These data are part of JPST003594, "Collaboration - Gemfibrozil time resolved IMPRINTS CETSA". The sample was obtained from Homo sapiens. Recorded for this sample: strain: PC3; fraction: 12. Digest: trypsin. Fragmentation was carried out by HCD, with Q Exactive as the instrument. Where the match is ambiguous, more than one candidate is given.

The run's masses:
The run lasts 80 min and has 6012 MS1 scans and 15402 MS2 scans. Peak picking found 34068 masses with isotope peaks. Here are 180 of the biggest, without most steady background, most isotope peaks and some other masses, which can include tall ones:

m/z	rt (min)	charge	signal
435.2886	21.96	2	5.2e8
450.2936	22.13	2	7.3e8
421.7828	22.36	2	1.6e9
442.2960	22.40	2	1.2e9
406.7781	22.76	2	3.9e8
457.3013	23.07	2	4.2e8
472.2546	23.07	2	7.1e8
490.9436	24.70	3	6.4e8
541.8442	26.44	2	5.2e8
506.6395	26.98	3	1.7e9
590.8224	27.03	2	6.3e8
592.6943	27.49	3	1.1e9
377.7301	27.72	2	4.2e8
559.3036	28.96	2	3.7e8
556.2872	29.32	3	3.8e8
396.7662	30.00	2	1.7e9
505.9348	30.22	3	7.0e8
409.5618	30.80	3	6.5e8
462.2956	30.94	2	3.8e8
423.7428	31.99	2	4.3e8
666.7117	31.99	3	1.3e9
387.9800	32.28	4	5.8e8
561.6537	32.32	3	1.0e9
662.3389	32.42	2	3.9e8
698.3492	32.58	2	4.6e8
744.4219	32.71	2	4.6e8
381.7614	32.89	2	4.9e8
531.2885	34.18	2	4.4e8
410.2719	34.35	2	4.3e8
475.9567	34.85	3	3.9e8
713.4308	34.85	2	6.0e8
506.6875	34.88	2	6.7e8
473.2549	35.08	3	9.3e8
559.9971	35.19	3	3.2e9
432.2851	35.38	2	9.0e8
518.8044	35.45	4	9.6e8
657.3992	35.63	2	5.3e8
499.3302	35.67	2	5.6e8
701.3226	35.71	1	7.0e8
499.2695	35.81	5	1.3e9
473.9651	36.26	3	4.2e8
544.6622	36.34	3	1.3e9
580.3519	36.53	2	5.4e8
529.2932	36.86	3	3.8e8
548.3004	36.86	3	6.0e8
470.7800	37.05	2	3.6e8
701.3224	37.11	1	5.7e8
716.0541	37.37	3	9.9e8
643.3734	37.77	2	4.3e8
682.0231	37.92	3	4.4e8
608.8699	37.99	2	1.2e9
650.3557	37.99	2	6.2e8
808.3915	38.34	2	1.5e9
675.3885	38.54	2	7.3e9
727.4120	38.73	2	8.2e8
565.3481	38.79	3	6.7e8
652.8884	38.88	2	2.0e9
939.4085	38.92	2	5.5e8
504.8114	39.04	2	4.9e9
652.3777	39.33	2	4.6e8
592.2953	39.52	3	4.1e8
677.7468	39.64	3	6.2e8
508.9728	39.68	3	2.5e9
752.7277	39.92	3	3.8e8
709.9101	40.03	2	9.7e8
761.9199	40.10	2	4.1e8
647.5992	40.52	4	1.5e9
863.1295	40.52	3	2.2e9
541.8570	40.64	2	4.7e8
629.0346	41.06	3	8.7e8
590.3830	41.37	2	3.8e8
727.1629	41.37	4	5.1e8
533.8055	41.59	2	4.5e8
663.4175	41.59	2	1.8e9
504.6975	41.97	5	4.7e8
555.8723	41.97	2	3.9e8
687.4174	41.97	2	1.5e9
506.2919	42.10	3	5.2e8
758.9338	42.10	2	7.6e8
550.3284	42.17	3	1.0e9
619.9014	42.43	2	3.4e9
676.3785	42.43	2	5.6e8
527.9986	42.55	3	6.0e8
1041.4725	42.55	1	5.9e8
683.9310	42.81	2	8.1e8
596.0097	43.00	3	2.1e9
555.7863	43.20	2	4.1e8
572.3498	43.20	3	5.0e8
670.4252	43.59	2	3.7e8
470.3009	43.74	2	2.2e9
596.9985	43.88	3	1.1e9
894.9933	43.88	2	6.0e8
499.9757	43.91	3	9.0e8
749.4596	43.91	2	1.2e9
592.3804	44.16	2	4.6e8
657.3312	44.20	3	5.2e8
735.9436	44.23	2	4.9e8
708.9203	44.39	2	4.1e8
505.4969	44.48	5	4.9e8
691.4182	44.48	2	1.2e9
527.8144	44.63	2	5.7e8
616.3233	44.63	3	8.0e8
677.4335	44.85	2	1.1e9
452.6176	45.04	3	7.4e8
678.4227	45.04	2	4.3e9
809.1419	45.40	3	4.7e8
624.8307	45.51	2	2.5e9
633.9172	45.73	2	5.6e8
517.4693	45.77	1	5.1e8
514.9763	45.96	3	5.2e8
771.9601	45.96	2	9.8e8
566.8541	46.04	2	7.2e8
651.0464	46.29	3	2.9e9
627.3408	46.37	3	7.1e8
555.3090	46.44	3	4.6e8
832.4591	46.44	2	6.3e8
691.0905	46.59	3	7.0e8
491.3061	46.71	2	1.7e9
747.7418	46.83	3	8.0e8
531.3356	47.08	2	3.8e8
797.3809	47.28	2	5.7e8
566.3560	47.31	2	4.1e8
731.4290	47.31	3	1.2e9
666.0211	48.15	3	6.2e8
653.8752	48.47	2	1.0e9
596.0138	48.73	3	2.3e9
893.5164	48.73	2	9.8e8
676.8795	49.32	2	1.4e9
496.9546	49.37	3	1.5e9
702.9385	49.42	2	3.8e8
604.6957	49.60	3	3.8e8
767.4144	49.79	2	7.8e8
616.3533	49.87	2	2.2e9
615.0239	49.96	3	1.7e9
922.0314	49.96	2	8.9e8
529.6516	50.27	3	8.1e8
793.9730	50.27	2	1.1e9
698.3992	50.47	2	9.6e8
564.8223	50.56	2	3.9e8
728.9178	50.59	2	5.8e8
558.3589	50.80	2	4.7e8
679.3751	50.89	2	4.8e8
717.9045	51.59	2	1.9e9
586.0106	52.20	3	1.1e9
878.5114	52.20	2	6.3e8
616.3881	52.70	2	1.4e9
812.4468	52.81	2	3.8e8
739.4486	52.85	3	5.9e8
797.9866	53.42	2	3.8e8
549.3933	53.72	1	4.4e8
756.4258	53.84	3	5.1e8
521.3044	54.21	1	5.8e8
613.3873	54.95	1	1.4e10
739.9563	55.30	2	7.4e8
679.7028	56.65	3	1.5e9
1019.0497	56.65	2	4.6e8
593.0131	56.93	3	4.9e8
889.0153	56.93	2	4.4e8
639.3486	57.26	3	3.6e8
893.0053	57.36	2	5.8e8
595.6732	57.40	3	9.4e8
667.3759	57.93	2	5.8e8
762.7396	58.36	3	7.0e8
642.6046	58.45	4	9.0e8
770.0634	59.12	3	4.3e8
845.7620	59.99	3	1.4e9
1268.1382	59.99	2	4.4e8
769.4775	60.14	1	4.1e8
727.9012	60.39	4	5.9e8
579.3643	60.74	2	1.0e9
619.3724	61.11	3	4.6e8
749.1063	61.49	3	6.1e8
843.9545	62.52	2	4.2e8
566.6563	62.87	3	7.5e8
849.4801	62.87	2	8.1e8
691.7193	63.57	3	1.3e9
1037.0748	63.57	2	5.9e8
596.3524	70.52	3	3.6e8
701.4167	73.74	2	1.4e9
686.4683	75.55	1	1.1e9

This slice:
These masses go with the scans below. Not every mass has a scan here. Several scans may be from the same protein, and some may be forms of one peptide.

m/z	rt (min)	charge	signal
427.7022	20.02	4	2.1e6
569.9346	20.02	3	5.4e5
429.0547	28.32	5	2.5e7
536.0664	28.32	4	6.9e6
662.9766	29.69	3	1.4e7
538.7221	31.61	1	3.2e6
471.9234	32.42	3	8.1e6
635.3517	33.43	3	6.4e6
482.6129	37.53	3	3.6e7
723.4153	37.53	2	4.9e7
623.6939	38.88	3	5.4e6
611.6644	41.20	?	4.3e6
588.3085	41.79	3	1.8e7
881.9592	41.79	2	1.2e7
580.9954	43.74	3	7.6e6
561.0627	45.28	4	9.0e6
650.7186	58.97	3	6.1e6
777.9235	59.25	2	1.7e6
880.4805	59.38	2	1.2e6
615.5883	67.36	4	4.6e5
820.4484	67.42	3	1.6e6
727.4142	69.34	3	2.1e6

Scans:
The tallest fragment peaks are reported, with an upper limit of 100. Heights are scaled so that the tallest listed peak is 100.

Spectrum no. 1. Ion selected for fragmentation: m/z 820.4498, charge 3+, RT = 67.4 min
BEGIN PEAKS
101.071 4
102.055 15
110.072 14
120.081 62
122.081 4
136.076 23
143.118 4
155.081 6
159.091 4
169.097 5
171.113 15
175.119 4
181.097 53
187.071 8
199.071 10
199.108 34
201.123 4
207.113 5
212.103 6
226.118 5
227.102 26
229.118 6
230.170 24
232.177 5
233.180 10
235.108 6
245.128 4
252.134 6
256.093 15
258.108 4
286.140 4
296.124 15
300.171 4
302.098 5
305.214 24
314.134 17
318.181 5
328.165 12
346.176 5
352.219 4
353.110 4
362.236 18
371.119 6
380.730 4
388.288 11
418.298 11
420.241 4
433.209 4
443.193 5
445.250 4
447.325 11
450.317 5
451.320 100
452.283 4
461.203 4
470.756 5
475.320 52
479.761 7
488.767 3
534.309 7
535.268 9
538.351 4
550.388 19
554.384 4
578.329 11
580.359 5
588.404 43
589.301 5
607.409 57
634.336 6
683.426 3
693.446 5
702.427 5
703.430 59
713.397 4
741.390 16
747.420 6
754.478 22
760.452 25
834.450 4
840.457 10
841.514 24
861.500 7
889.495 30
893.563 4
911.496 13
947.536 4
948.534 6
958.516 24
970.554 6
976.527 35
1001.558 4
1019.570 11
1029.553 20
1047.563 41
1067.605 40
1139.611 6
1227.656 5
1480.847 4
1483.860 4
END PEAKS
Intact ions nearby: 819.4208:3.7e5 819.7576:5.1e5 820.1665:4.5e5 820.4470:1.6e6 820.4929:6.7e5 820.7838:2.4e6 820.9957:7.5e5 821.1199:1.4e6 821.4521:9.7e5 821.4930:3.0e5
Labelled peaks: 451.320 y1 +K[TMTpro], 550.388 y2 +V, 607.409 y3 +G, 754.478 y4 +F, 841.514 y5 +S, 970.554 y6 +E, 1067.605 y7 +P, 534.309 y7^2, 362.236 b1 +[TMTpro]-G, 475.320 b2 +I, 588.404 b3 +L, 703.430 b4 +D, 760.452 b5 +G, 889.495 b6 +E, 976.527 b7 +S, 1047.563 b8 +A, 958.516 b7-18, 1029.553 b8-18, 1227.656 b10-18, 447.325 a2, 861.500 a6, 948.534 a7, 1019.570 a8, 169.097 AP internal, 171.113 PT-28 internal, 181.097 PT-18 internal, 187.071 GE internal, 199.108 PT internal, 201.123 LD-28 internal, 207.113 SF-28 internal, 227.102 PE internal, 229.118 LD internal, 235.108 SF internal, 245.128 FP internal, 286.140 LDG internal, 296.124 PES-18 internal, 302.098 DGE internal, 314.134 PES internal, 328.165 PTF-18 internal, 346.176 PTF internal, 461.203 FPES internal, 102.055 imm(E), 120.081 imm(F), 305.214 intact tag
Ranking:
1. [TMTpro]-GILDGESAPTFPESFGVK[TMTpro]	0.99
From: ADP-ribosylhydrolase ARH1 (ADPRH, P54922)

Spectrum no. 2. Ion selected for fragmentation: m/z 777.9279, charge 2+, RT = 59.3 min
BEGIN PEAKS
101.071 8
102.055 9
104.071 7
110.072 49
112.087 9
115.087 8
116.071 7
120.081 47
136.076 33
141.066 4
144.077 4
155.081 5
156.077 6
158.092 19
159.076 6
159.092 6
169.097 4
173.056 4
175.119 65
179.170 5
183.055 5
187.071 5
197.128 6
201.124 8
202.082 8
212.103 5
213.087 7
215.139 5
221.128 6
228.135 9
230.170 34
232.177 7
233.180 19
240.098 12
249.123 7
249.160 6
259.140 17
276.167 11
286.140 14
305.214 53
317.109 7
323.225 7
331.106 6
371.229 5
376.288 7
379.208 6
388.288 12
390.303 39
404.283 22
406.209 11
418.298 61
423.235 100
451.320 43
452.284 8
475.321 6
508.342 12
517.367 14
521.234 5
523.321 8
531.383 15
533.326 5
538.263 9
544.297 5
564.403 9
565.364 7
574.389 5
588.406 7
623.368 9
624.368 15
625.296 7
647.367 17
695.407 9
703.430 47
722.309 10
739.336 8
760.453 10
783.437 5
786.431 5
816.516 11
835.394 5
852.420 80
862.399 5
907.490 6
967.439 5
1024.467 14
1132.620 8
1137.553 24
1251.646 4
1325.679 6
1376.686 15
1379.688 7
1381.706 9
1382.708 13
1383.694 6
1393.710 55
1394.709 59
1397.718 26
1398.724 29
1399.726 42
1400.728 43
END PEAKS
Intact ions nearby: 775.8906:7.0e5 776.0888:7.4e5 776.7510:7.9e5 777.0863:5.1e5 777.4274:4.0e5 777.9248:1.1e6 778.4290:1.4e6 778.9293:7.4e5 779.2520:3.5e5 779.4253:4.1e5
Labelled peaks: 175.119 y1 +R, 276.167 y2 +T, 423.235 y3 +F, 538.263 y4 +D, 625.296 y5 +S, 739.336 y6 +N, 852.420 y7 +I, 967.439 y8 +D, 1024.467 y9 +G, 1137.553 y10 +L, 418.298 b1 +[TMTpro]-I, 531.383 b2 +L, 588.406 b3 +G, 703.430 b4 +D, 816.516 b5 +I, 1132.620 b8 +NSD, 158.092 y1-17, 259.140 y2-17, 406.209 y3-17, 521.234 y4-17, 722.309 y6-17, 835.394 y7-17, 390.303 a1, 286.140 LGD internal, 317.109 NSD internal, 112.087 imm(R-17), 120.081 imm(F), 305.214 intact tag
Ranking:
1. [TMTpro]-ILGDINSDFTR	0.99
From: Vacuolar fusion protein CCZ1 homolog (CCZ1, P86791)
Looks chimeric with: [TMTpro]-FATASADGQIYIYDGK[TMTpro] (3+), giving 451.320 y1, 508.342 y2, 523.321 b2, 623.368 y3, 624.368 b3, 695.407 b4, 786.431 y4

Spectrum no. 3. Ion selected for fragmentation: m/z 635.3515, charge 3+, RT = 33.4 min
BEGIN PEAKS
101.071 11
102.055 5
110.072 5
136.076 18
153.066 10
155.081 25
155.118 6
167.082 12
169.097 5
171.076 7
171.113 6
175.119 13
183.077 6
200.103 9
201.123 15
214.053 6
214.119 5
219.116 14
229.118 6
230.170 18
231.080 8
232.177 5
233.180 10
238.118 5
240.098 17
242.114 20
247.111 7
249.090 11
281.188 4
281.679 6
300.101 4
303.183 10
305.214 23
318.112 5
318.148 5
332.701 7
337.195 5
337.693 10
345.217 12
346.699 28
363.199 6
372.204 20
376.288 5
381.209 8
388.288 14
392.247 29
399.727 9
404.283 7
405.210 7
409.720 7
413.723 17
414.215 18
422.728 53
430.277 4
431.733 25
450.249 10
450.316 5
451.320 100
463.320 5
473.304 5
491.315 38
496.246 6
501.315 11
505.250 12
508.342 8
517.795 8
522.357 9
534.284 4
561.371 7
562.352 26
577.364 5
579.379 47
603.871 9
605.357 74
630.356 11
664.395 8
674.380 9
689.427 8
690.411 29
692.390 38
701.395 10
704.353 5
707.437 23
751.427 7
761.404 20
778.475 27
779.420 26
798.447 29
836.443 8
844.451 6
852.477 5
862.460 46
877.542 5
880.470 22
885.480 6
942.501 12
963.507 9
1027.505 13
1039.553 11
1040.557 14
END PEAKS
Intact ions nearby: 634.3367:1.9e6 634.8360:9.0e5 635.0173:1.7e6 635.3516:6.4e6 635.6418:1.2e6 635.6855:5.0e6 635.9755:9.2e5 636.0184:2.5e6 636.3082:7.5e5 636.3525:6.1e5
Labelled peaks: 451.320 y1 +K[TMTpro], 579.379 y2 +Q, 707.437 y3 +Q, 778.475 y4 +A, 877.542 y5 +V, 392.247 b1 +[TMTpro]-S, 491.315 b2 +V, 605.357 b3 +N, 692.390 b4 +S, 779.420 b5 +S, 880.470 b6 +T, 1027.505 b7 +M[Oxidation], 561.371 y2-18, 562.352 y2-17, 281.679 y2-17^2, 689.427 y3-18, 690.411 y3-17, 473.304 b2-18, 674.380 b4-18, 862.460 b6-18, 963.507 b7-64, 463.320 a2, 577.364 a3, 664.395 a4, 751.427 a5, 852.477 a6, 171.113 VA internal, 200.103 AQ internal, 214.119 VN internal, 219.116 M[Oxidation]V-28 internal, 231.080 TM[Oxidation]-18 internal, 247.111 M[Oxidation]V internal, 249.090 TM[Oxidation] internal, 318.148 M[Oxidation]VA internal, 101.071 imm(Q), 305.214 intact tag
Ranking:
1. [TMTpro]-SVNSSTM[Oxidation]VAQQK[TMTpro]	0.99
From: Septin-7 (SEPTIN7, Q16181)

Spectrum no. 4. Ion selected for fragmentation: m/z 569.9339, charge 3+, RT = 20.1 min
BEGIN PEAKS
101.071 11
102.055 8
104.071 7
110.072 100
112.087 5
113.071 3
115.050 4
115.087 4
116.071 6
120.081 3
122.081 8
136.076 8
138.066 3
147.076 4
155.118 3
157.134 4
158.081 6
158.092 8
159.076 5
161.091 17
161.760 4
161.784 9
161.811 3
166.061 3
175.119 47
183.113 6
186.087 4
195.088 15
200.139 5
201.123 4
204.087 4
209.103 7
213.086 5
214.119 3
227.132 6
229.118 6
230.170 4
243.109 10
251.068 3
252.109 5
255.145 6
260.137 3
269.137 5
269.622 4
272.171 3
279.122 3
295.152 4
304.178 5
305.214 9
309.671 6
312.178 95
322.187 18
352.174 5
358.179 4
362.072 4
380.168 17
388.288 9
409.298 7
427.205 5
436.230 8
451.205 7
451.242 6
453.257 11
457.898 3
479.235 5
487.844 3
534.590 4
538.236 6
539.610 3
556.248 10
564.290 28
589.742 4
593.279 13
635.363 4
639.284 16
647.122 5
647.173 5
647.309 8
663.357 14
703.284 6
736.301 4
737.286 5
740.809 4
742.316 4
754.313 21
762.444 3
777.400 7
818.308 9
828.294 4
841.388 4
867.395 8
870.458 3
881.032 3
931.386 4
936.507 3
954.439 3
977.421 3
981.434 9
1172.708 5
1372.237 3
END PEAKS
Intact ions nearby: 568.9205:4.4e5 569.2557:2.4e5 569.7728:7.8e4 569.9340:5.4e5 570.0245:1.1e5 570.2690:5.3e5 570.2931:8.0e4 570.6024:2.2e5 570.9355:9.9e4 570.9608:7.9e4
Labelled peaks: 175.119 y1 +R, 312.178 y2 +H, 427.205 y3 +D, 556.248 y4 +E, 703.284 y5 +M[Oxidation], 818.308 y6 +D, 931.386 y7 +L, 322.187 b3 +LAH, 436.230 b5 +GG, 564.290 b6 +Q, 663.357 b7 +V, 777.400 b8 +N, 158.092 y1-17, 295.152 y2-17, 538.236 y4-18, 269.622 y4-18^2, 639.284 y5-64, 754.313 y6-64, 867.395 y7-64, 981.434 y8-64, 304.178 b3-18, 157.134 a2, 635.363 a7, 115.050 GG internal, 186.087 GQ internal, 195.088 HG internal, 201.123 LD-28 internal, 209.103 AH internal, 214.119 VN internal, 229.118 LD internal, 243.109 GGQ internal, 252.109 HGG internal, 380.168 HGGQ internal, 101.071 imm(Q), 102.055 imm(E), 110.072 imm(H), 112.087 imm(R-17)
Ranking:
1. LAHGGQVNLDM[Oxidation]EDHR	0.99
From: NSFL1 cofactor p47 (NSFL1C, Q9UNZ2)

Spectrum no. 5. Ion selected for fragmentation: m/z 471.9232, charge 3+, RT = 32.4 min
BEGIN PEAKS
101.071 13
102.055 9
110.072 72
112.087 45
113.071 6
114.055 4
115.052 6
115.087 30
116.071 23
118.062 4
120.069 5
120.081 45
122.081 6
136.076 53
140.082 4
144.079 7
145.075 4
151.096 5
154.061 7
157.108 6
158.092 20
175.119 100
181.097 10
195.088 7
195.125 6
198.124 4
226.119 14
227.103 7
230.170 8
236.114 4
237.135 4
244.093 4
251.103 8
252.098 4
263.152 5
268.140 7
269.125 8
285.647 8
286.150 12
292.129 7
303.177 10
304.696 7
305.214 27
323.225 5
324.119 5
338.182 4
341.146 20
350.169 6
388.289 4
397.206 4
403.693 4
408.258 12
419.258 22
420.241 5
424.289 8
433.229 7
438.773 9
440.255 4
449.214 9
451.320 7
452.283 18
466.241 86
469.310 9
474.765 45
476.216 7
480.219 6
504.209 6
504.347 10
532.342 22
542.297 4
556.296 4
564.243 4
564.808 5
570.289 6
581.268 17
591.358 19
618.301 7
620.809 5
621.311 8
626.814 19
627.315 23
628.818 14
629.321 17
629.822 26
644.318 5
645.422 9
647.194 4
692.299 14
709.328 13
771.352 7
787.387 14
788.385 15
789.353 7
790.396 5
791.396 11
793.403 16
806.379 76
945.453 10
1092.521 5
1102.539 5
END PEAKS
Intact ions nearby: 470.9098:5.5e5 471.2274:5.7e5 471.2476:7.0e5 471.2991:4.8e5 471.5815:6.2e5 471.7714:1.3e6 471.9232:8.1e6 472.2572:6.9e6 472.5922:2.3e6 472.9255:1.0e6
Labelled peaks: 175.119 y1 +R, 303.177 y2 +Q, 466.241 y3 +Y, 581.268 y4 +D, 709.328 y5 +Q, 806.379 y6 +P, 403.693 y6^2, 452.283 b1 +[TMTpro]-F, 304.696 b2^2 +R, 474.765 b5^2 +PQD, 556.296 b6^2 +Y, 157.108 y1-18, 158.092 y1-17, 286.150 y2-17, 449.214 y3-17, 564.243 y4-17, 692.299 y5-17, 789.353 y6-17, 945.453 y7-17, 591.358 b2-17, 424.289 a1, 198.124 PQ-28 internal, 226.119 PQ internal, 244.093 QD internal, 292.129 YQ internal, 341.146 PQD internal, 504.209 PQDY internal, 101.071 imm(Q), 112.087 imm(R-17), 120.081 imm(F), 136.076 imm(Y), 305.214 intact tag
Ranking:
1. [TMTpro]-FRPQDYQR	0.99
From: Thiamine-triphosphatase (THTPA, Q9BU02)

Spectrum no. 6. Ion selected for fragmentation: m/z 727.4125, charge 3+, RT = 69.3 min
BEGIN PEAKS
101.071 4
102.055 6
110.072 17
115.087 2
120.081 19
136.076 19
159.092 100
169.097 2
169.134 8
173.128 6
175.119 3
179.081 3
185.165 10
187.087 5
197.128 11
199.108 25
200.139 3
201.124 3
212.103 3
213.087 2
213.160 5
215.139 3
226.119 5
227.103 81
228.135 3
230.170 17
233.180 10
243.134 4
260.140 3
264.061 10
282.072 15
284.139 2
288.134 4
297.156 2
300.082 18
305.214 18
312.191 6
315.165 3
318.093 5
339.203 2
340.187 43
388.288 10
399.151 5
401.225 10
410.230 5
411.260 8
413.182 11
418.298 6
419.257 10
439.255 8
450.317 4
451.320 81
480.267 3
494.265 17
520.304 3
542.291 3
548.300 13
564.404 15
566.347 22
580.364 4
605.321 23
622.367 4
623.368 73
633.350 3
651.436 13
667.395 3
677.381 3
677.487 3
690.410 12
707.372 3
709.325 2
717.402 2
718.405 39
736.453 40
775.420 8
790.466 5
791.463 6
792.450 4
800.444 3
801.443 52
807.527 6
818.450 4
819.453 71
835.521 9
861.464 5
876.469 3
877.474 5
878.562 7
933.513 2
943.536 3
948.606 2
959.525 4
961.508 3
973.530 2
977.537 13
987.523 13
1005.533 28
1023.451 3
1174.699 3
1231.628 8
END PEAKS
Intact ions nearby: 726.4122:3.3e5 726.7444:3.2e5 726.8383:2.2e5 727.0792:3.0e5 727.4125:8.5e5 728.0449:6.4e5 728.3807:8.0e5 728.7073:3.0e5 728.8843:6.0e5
Labelled peaks: 451.320 y1 +K[TMTpro], 566.347 y2 +D, 623.368 y3 +G, 312.191 y3^2, 736.453 y4 +I, 835.521 y5 +V, 948.606 y6 +L, 1174.699 y8 +PE, 419.257 b1 +[TMTpro]-N, 548.300 b2 +E, 605.321 b3 +G, 718.405 b4 +L, 819.453 b5 +T, 1005.533 b6 +W, 1231.628 b8 +PE, 801.443 b5-18, 987.523 b6-18, 520.304 a2, 690.410 a4, 791.463 a5, 977.537 a6, 185.165 LV-28 internal, 197.128 LT-18 internal, 199.108 PE-28 internal, 213.160 LV internal, 215.139 LT internal, 227.103 PE internal, 243.134 EL internal, 260.140 TW-28 internal, 284.139 WP internal, 288.134 TW internal, 340.187 PEL internal, 413.182 WPE internal, 439.255 PELV internal, 102.055 imm(E), 159.092 imm(W), 305.214 intact tag
Ranking:
1. [TMTpro]-NEGLTWPELVIGDK[TMTpro] at M+1	0.99
From: NudC domain-containing protein 1 (NUDCD1, Q96RS6)

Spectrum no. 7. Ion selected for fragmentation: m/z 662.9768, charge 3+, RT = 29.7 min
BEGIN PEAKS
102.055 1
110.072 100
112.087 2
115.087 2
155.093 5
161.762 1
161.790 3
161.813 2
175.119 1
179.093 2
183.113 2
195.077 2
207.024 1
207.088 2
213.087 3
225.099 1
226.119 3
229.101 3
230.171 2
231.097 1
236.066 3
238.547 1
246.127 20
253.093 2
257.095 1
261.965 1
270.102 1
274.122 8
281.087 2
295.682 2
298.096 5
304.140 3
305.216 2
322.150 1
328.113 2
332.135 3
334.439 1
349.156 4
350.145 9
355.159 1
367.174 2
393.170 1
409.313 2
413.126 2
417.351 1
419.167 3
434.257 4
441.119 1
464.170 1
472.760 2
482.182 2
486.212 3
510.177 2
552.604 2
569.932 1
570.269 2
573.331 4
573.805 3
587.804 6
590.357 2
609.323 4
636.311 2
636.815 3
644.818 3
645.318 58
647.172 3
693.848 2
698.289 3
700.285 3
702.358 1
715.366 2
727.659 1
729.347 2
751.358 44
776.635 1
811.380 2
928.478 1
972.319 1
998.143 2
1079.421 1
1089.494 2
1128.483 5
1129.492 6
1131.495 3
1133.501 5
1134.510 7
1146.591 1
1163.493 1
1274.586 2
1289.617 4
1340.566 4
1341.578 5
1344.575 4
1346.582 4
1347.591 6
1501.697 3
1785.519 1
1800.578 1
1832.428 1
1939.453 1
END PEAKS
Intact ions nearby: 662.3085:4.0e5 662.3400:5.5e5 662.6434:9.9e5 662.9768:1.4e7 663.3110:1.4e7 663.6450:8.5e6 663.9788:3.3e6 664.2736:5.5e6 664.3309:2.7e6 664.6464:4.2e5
Labelled peaks: 349.156 y3 +C[Carbamidomethyl]LG, 486.212 y4 +H, 698.289 y6 +PD, 434.257 b1 +[TMTpro]-E, 590.357 b2 +R, 295.682 b2^2, 472.760 b5^2 +PQE, 587.804 b7^2 +TE, 1289.617 b8 +D, 645.318 b8^2, 693.848 b9^2 +P, 1501.697 b10 +D, 751.358 b10^2, 573.331 b2-17, 636.311 b8-18^2, 811.380 b11-17^2, 213.087 DP internal, 225.099 DH-28 internal, 226.119 PQ internal, 231.097 ET internal, 246.127 C[Carbamidomethyl]L-28 internal, 253.093 DH internal, 270.102 HC[Carbamidomethyl]-28 internal, 274.122 C[Carbamidomethyl]L internal, 298.096 HC[Carbamidomethyl] internal, 328.113 DPD internal, 350.145 PDH internal, 355.159 PQE internal, 413.126 DHC[Carbamidomethyl] internal, 510.177 PDHC[Carbamidomethyl] internal, 102.055 imm(E), 110.072 imm(H), 112.087 imm(R-17), 305.216 intact tag, 636.815 b8-18^2 isotope
Ranking:
1. [TMTpro]-ERPQETEDPDHC[Carbamidomethyl]LG	0.98
From: Thiamine-triphosphatase (THTPA, Q9BU02)

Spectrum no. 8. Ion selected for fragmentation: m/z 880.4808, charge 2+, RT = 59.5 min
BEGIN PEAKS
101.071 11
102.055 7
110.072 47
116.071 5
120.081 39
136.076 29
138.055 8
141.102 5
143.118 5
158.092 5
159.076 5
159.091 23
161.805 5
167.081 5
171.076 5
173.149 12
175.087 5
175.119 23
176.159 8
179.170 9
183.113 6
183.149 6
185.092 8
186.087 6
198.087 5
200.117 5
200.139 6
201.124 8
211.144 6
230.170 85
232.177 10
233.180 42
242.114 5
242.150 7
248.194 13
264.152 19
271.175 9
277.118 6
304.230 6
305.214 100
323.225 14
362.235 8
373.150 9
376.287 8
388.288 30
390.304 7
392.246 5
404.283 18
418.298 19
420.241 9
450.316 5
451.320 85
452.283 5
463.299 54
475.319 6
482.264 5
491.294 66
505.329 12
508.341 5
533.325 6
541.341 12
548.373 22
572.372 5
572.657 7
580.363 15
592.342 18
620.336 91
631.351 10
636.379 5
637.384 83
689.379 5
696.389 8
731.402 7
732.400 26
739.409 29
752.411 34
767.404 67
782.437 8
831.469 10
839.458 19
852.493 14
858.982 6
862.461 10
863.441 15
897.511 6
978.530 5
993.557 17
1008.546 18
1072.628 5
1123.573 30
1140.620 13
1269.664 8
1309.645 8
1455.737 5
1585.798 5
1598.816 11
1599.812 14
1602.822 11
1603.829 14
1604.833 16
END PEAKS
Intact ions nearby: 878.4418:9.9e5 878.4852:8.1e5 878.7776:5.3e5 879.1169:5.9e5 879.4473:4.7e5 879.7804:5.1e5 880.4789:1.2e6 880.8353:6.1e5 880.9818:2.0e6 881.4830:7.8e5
Labelled peaks: 451.320 y1 +K[TMTpro], 580.363 y2 +E, 637.384 y3 +G, 752.411 y4 +D, 993.557 y6 +LQ, 1140.620 y7 +F, 1269.664 y8 +E, 491.294 b1 +[TMTpro]-W, 620.336 b2 +E, 767.404 b3 +F, 1008.546 b5 +LQ, 1123.573 b6 +D, 1309.645 b8 +GE, 862.461 y5-18, 863.441 y5-17, 463.299 a1, 592.342 a2, 739.409 a3, 242.150 LQ internal, 277.118 EF internal, 101.071 imm(Q), 102.055 imm(E), 120.081 imm(F), 159.091 imm(W), 305.214 intact tag
Ranking:
1. [TMTpro]-WEFLQDGEK[TMTpro]	0.99
From: ADP-ribosylhydrolase ARH1 (ADPRH, P54922)

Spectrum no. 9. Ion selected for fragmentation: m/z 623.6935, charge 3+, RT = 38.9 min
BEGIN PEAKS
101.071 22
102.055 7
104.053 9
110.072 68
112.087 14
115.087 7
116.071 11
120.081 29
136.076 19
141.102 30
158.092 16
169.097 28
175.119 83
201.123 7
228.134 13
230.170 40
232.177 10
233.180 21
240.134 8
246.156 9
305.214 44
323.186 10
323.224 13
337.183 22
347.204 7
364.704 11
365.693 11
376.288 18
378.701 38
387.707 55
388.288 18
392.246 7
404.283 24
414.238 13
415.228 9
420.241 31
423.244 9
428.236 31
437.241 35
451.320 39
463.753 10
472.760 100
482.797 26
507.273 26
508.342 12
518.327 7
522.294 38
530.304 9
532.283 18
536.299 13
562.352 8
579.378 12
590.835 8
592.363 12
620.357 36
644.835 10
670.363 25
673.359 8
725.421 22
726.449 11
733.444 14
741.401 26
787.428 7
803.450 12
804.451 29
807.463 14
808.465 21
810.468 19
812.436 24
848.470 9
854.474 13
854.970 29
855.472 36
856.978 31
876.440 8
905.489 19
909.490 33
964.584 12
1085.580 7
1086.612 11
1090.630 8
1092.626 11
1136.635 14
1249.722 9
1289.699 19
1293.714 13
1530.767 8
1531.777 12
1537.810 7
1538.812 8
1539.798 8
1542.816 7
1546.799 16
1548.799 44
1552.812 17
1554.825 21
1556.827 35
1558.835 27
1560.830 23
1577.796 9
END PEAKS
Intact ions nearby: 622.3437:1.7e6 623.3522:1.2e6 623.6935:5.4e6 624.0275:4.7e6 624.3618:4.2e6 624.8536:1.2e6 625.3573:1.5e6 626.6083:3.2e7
Labelled peaks: 175.119 y1 +R, 246.156 y2 +A, 347.204 y3 +T, 532.283 y5 +GQ, 964.584 y6 +K[TMTpro], 482.797 y6^2, 1136.635 y8 +GD, 1249.722 y9 +L, 725.421 y11^2 +SL, 420.241 b1 +[TMTpro]-D, 507.273 b2 +S, 620.357 b3 +L, 733.444 b4 +L, 905.489 b6 +GD, 158.092 y1-17, 803.450 b10-18^2, 392.246 a1, 592.363 a3, 101.071 imm(Q), 112.087 imm(R-17), 305.214 intact tag
Ranking:
1. [TMTpro]-DSLLGDK[TMTpro]GQTAR	0.99
From: DNA replication licensing factor MCM7 (MCM7, P33993)

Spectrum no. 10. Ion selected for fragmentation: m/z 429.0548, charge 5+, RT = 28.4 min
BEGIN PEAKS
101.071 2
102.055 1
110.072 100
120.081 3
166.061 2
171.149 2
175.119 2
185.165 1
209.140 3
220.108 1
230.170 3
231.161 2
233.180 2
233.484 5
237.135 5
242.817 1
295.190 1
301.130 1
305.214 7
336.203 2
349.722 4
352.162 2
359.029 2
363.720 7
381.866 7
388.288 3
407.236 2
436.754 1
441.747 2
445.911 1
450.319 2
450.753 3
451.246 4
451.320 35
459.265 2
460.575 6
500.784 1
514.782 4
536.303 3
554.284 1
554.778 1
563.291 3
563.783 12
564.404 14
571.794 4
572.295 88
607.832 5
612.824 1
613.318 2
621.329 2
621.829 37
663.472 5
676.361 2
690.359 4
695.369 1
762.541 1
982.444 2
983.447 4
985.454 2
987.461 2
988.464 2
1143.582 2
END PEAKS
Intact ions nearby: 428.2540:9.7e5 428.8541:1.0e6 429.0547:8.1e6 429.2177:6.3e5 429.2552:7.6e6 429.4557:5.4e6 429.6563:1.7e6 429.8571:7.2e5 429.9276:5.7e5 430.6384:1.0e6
Labelled peaks: 451.320 y1 +K[TMTpro], 564.404 y2 +L, 663.472 y3 +V, 762.541 y4 +V, 231.161 b1^2 +[TMTpro]-R, 295.190 b2^2 +Q, 363.720 b3^2 +H, 242.817 b3^3, 407.236 b4^2 +S, 450.753 b5^2 +S, 514.782 b6^2 +Q, 1143.582 b7 +D, 572.295 b7^2, 381.866 b7^3, 621.829 b8^2 +V, 690.359 b9^2 +H, 460.575 b9^3, 441.747 b5-18^2, 563.291 b7-18^2, 563.783 b7-17^2, 612.824 b8-18^2, 613.318 b8-17^2, 209.140 VH-28 internal, 237.135 VH internal, 336.203 VHV internal, 352.162 DVH internal, 101.071 imm(Q), 110.072 imm(H), 305.214 intact tag
Ranking:
1. [TMTpro]-RQHSSQDVHVVLK[TMTpro]	0.99
From: NSFL1 cofactor p47 (NSFL1C, Q9UNZ2)

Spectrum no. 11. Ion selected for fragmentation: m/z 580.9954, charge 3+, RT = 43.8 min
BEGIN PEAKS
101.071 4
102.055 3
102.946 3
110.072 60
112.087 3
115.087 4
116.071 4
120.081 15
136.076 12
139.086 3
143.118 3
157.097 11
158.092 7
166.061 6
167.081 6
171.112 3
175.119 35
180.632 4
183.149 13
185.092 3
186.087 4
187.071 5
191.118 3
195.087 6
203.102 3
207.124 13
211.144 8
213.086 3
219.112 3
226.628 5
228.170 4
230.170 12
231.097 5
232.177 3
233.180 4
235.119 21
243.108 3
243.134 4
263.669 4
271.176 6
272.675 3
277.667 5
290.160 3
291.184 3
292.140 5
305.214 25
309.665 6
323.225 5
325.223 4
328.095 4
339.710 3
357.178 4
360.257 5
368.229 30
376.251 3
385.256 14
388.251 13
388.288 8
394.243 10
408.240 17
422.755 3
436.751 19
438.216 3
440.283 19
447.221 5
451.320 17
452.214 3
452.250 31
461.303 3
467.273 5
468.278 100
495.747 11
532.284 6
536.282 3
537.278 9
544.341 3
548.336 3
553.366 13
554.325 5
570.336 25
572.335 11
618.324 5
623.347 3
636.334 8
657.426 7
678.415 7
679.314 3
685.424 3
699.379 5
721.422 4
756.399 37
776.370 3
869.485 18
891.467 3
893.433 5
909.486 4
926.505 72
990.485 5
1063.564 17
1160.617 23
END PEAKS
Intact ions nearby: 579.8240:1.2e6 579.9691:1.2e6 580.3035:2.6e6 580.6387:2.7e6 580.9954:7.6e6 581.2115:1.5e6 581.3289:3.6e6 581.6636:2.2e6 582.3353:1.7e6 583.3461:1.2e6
Labelled peaks: 175.119 y1 +R, 385.256 y3 +PL, 570.336 y5 +GQ, 699.379 y6 +E, 756.399 y7 +G, 869.485 y8 +L, 926.505 y9 +G, 1063.564 y10 +H, 532.284 y10^2, 1160.617 y11 +P, 468.278 b1 +[TMTpro]-Y, 678.415 b3 +LP, 408.240 b4^2 +H, 436.751 b5^2 +G, 158.092 y1-17, 271.176 y2-17, 368.229 y3-17, 909.486 y9-17, 440.283 a1, 553.366 a2, 143.118 GL-28 internal, 171.112 GL internal, 183.149 LP-28 internal, 186.087 GQ internal, 187.071 GE internal, 195.087 HG internal, 207.124 PH-28 internal, 211.144 LP internal, 235.119 PH internal, 292.140 PHG internal, 357.178 GLGE internal, 101.071 imm(Q), 102.055 imm(E), 110.072 imm(H), 112.087 imm(R-17), 136.076 imm(Y), 305.214 intact tag
Ranking:
1. [TMTpro]-YLPHGLGEGQPLR	0.99
From: Metallo-beta-lactamase domain-containing protein 1 (MBLAC1, A4D2B0)

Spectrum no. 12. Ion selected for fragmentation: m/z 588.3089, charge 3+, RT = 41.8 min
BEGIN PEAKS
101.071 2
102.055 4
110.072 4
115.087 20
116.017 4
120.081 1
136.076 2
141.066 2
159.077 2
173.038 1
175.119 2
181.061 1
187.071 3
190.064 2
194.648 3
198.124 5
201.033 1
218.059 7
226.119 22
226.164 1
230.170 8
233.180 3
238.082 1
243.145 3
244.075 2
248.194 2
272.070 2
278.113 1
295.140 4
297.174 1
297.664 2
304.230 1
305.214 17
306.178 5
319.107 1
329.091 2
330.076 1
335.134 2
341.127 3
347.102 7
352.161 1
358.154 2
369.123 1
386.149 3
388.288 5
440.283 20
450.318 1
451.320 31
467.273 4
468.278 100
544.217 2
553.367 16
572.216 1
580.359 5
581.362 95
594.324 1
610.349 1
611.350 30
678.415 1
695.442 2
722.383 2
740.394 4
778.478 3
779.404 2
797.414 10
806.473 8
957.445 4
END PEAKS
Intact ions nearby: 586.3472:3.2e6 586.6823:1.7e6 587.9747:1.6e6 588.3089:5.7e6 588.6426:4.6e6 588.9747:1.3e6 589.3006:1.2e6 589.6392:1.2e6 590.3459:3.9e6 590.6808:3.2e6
Labelled peaks: 451.320 y1 +K[TMTpro], 226.164 y1^2, 611.350 y2 +C[Carbamidomethyl], 306.178 y2^2, 740.394 y3 +E, 797.414 y4 +G, 957.445 y5 +C[Carbamidomethyl], 468.278 b1 +[TMTpro]-Y, 581.362 b2 +I, 678.415 b3 +P, 806.473 b4 +Q, 594.324 y2-17, 297.664 y2-17^2, 722.383 y3-18, 779.404 y4-18, 440.283 a1, 553.367 a2, 778.478 a4, 159.077 GE-28 internal, 187.071 GE internal, 190.064 C[Carbamidomethyl]G-28 internal, 198.124 PQ-28 internal, 218.059 C[Carbamidomethyl]G internal, 226.119 PQ internal, 329.091 C[Carbamidomethyl]GE-18 internal, 347.102 C[Carbamidomethyl]GE internal, 386.149 PQC[Carbamidomethyl] internal, 572.216 PQC[Carbamidomethyl]GE internal, 101.071 imm(Q), 102.055 imm(E), 136.076 imm(Y), 305.214 intact tag
Ranking:
1. [TMTpro]-YIPQC[Carbamidomethyl]GEC[Carbamidomethyl]K[TMTpro]	0.99
From: Alcohol dehydrogenase class-3 (ADH5, P11766)

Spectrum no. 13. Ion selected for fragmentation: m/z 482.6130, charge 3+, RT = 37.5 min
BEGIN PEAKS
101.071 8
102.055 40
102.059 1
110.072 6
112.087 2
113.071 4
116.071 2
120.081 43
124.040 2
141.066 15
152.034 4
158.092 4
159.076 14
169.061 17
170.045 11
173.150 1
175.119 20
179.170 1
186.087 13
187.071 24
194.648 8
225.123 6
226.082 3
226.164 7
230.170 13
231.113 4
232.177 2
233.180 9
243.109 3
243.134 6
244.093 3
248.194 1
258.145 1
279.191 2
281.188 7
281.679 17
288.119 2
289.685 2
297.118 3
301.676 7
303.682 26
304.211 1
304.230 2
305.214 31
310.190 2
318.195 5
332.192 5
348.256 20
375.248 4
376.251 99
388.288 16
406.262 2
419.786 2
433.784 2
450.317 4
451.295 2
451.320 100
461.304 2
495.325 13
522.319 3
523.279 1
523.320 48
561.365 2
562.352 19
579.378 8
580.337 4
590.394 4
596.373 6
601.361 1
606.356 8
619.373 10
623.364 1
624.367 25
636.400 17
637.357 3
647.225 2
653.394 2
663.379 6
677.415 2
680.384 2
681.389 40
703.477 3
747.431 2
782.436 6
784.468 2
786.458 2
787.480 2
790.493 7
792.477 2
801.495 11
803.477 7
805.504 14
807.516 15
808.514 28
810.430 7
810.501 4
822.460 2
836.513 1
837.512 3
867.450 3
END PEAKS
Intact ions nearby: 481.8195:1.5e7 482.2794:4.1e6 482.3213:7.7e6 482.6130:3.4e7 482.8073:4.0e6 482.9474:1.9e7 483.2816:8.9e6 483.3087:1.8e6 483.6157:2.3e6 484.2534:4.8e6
Labelled peaks: 451.320 y1 +K[TMTpro], 226.164 y1^2, 579.378 y2 +Q, 636.400 y3 +G, 822.460 y5 +GE, 376.251 b1 +[TMTpro]-A, 523.320 b2 +F, 624.367 b3 +T, 681.389 b4 +G, 810.430 b5 +E, 867.450 b6 +G, 561.365 y2-18, 562.352 y2-17, 281.679 y2-17^2, 619.373 y3-17, 310.190 y3-17^2, 747.431 y4-18, 606.356 b3-18, 663.379 b4-18, 348.256 a1, 495.325 a2, 596.373 a3, 653.394 a4, 782.436 a5, 141.066 TG-18 internal, 158.092 GQ-28 internal, 159.076 TG internal, 169.061 GE-18 internal, 186.087 GQ internal, 187.071 GE internal, 226.082 GEG-18 internal, 244.093 GEG internal, 288.119 TGE internal, 101.071 imm(Q), 102.055 imm(E), 120.081 imm(F), 305.214 intact tag
Ranking:
1. [TMTpro]-AFTGEGQK[TMTpro]	0.99
From: NSFL1 cofactor p47 (NSFL1C, Q9UNZ2)

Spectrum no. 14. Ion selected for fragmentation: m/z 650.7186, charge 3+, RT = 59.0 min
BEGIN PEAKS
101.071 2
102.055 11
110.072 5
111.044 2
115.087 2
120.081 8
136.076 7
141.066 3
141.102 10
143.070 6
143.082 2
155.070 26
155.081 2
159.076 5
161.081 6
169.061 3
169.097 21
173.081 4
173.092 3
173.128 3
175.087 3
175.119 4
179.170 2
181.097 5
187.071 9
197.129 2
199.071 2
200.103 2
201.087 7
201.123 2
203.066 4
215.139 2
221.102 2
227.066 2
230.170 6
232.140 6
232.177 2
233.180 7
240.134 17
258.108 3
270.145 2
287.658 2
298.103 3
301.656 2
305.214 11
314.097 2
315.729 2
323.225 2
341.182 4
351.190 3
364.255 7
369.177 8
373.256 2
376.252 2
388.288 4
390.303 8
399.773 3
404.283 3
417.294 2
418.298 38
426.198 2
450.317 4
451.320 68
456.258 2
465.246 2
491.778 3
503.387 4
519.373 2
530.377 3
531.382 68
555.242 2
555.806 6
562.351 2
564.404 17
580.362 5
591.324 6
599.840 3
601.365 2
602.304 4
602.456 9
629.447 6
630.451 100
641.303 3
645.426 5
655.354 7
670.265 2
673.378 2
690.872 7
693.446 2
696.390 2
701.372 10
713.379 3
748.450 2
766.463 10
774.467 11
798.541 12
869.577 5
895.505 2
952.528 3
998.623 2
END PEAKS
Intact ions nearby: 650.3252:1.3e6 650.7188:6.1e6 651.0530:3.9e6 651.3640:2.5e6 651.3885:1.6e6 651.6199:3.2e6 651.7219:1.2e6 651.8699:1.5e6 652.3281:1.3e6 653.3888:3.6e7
Labelled peaks: 451.320 y1 +K[TMTpro], 564.404 y2 +L, 766.463 y4 +DS, 895.505 y5 +E, 952.528 y6 +G, 418.298 b1 +[TMTpro]-L, 531.382 b2 +L, 630.451 b3 +V, 798.541 b5 +PA, 869.577 b6 +A, 998.623 b7 +E, 748.450 y4-18, 390.303 a1, 503.387 a2, 602.456 a3, 115.087 AA-28 internal, 141.102 PA-28 internal, 143.082 AA internal, 159.076 EG-28 internal, 169.061 EG-18 internal, 169.097 PA internal, 173.092 AE-28 internal, 173.128 SL-28 internal, 187.071 EG internal, 197.129 VP internal, 201.087 AE internal, 201.123 SL internal, 203.066 DS internal, 240.134 PAA internal, 258.108 AEG internal, 369.177 PAAE internal, 426.198 PAAEG internal, 555.242 PAAEGE internal, 102.055 imm(E), 305.214 intact tag
Ranking:
1. [TMTpro]-LLVPAAEGEDSLK[TMTpro]	0.99
From: KH domain-containing RNA-binding protein QKI (QKI, Q96PU8)

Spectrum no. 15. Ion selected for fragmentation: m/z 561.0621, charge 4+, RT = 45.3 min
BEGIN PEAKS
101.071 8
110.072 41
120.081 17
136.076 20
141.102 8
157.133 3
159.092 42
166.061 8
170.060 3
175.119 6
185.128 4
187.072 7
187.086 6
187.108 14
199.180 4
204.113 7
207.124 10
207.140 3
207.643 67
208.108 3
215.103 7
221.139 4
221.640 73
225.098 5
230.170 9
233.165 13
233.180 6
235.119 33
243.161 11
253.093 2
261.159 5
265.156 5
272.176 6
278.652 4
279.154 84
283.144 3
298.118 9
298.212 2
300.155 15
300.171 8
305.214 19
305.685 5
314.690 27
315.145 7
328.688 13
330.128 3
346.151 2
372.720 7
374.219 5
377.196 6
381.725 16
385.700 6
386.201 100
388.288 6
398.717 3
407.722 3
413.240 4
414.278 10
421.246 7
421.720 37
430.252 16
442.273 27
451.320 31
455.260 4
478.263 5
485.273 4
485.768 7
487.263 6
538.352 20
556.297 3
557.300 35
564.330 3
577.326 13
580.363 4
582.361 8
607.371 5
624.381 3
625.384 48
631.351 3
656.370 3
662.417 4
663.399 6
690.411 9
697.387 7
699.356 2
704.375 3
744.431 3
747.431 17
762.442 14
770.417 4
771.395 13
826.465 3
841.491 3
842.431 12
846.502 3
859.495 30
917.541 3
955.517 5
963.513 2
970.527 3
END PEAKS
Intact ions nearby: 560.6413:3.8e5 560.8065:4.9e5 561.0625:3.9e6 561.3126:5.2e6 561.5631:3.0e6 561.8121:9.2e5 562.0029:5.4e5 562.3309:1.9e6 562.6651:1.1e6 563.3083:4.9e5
Labelled peaks: 451.320 y1 +K[TMTpro], 538.352 y2 +S, 625.384 y3 +S, 762.442 y4 +H, 381.725 y4^2, 859.495 y5 +P, 430.252 y5^2, 442.273 b1 +[TMTpro]-H, 221.640 b1^2, 557.300 b2 +D, 279.154 b2^2, 656.370 b3 +V, 328.688 b3^2, 771.395 b4 +D, 386.201 b4^2, 842.431 b5 +A, 421.720 b5^2, 955.517 b6 +L, 478.263 b6^2, 607.371 y3-18, 744.431 y4-18, 372.720 y4-18^2, 841.491 y5-18, 421.246 y5-18^2, 970.527 y6-17, 485.273 y6-18^2, 485.768 y6-17^2, 377.196 b4-18^2, 414.278 a1, 157.133 AL-28 internal, 185.128 AL internal, 187.072 DA internal, 187.108 DV-28 internal, 207.124 PH-28 internal, 215.103 DV internal, 225.098 HS internal, 235.119 PH internal, 272.176 LW-28 internal, 298.212 ALL internal, 300.155 DAL internal, 300.171 LW internal, 315.145 WQ internal, 330.128 DVD internal, 413.240 DALL internal, 101.071 imm(Q), 110.072 imm(H), 159.092 imm(W), 305.214 intact tag
Ranking:
1. [TMTpro]-HDVDALLWQPHSSK[TMTpro]	0.99
From: NudC domain-containing protein 1 (NUDCD1, Q96RS6)

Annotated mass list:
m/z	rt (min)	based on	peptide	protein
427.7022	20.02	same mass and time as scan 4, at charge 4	LAHGGQVNLDM[Oxidation]EDHR	NSFL1C
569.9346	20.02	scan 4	LAHGGQVNLDM[Oxidation]EDHR	NSFL1C
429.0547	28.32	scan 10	[TMTpro]-RQHSSQDVHVVLK[TMTpro]	NSFL1C
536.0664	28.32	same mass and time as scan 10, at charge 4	[TMTpro]-RQHSSQDVHVVLK[TMTpro]	NSFL1C
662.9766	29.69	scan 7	[TMTpro]-ERPQETEDPDHC[Carbamidomethyl]LG	THTPA
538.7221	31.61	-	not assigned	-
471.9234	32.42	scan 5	[TMTpro]-FRPQDYQR	THTPA
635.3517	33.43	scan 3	[TMTpro]-SVNSSTM[Oxidation]VAQQK[TMTpro]	SEPTIN7
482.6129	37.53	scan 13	[TMTpro]-AFTGEGQK[TMTpro]	NSFL1C
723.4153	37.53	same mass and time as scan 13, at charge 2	[TMTpro]-AFTGEGQK[TMTpro]	NSFL1C
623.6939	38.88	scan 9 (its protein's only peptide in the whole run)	[TMTpro]-DSLLGDK[TMTpro]GQTAR	MCM7 (rests on one peptide)
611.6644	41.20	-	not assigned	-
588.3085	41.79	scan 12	[TMTpro]-YIPQC[Carbamidomethyl]GEC[Carbamidomethyl]K[TMTpro]	ADH5
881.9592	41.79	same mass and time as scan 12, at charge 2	[TMTpro]-YIPQC[Carbamidomethyl]GEC[Carbamidomethyl]K[TMTpro]	ADH5
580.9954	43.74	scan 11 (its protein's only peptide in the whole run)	[TMTpro]-YLPHGLGEGQPLR	MBLAC1 (rests on one peptide)
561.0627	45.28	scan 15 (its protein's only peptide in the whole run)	[TMTpro]-HDVDALLWQPHSSK[TMTpro]	NUDCD1 (rests on one peptide)
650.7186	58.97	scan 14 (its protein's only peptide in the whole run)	[TMTpro]-LLVPAAEGEDSLK[TMTpro]	QKI (rests on one peptide)
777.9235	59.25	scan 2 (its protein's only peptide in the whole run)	[TMTpro]-ILGDINSDFTR	CCZ1 (rests on one peptide)
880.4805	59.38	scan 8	[TMTpro]-WEFLQDGEK[TMTpro]	ADPRH
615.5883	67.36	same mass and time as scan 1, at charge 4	[TMTpro]-GILDGESAPTFPESFGVK[TMTpro]	ADPRH
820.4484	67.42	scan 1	[TMTpro]-GILDGESAPTFPESFGVK[TMTpro]	ADPRH
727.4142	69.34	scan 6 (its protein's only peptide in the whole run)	[TMTpro]-NEGLTWPELVIGDK[TMTpro] at M+1	NUDCD1 (rests on one peptide)

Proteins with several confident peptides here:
- Scans 1 and 8: 2 peptides of ADP-ribosylhydrolase ARH1 (ADPRH, P54922). These scans cover residues 24-32 and 235-252 of its 357 residues.
- Scans 4, 10 and 13: 3 peptides of NSFL1 cofactor p47 (NSFL1C, Q9UNZ2). These scans cover residues 173-185, 225-239 and 252-259 of its 370 residues.
- Scans 5 and 7: 2 peptides of Thiamine-triphosphatase (THTPA, Q9BU02). These scans cover residues 201-208 and 217-230 of its 230 residues.
- Scans 6 and 15: 2 peptides of NudC domain-containing protein 1 (NUDCD1, Q96RS6). These scans cover residues 352-365 and 459-472 of its 583 residues.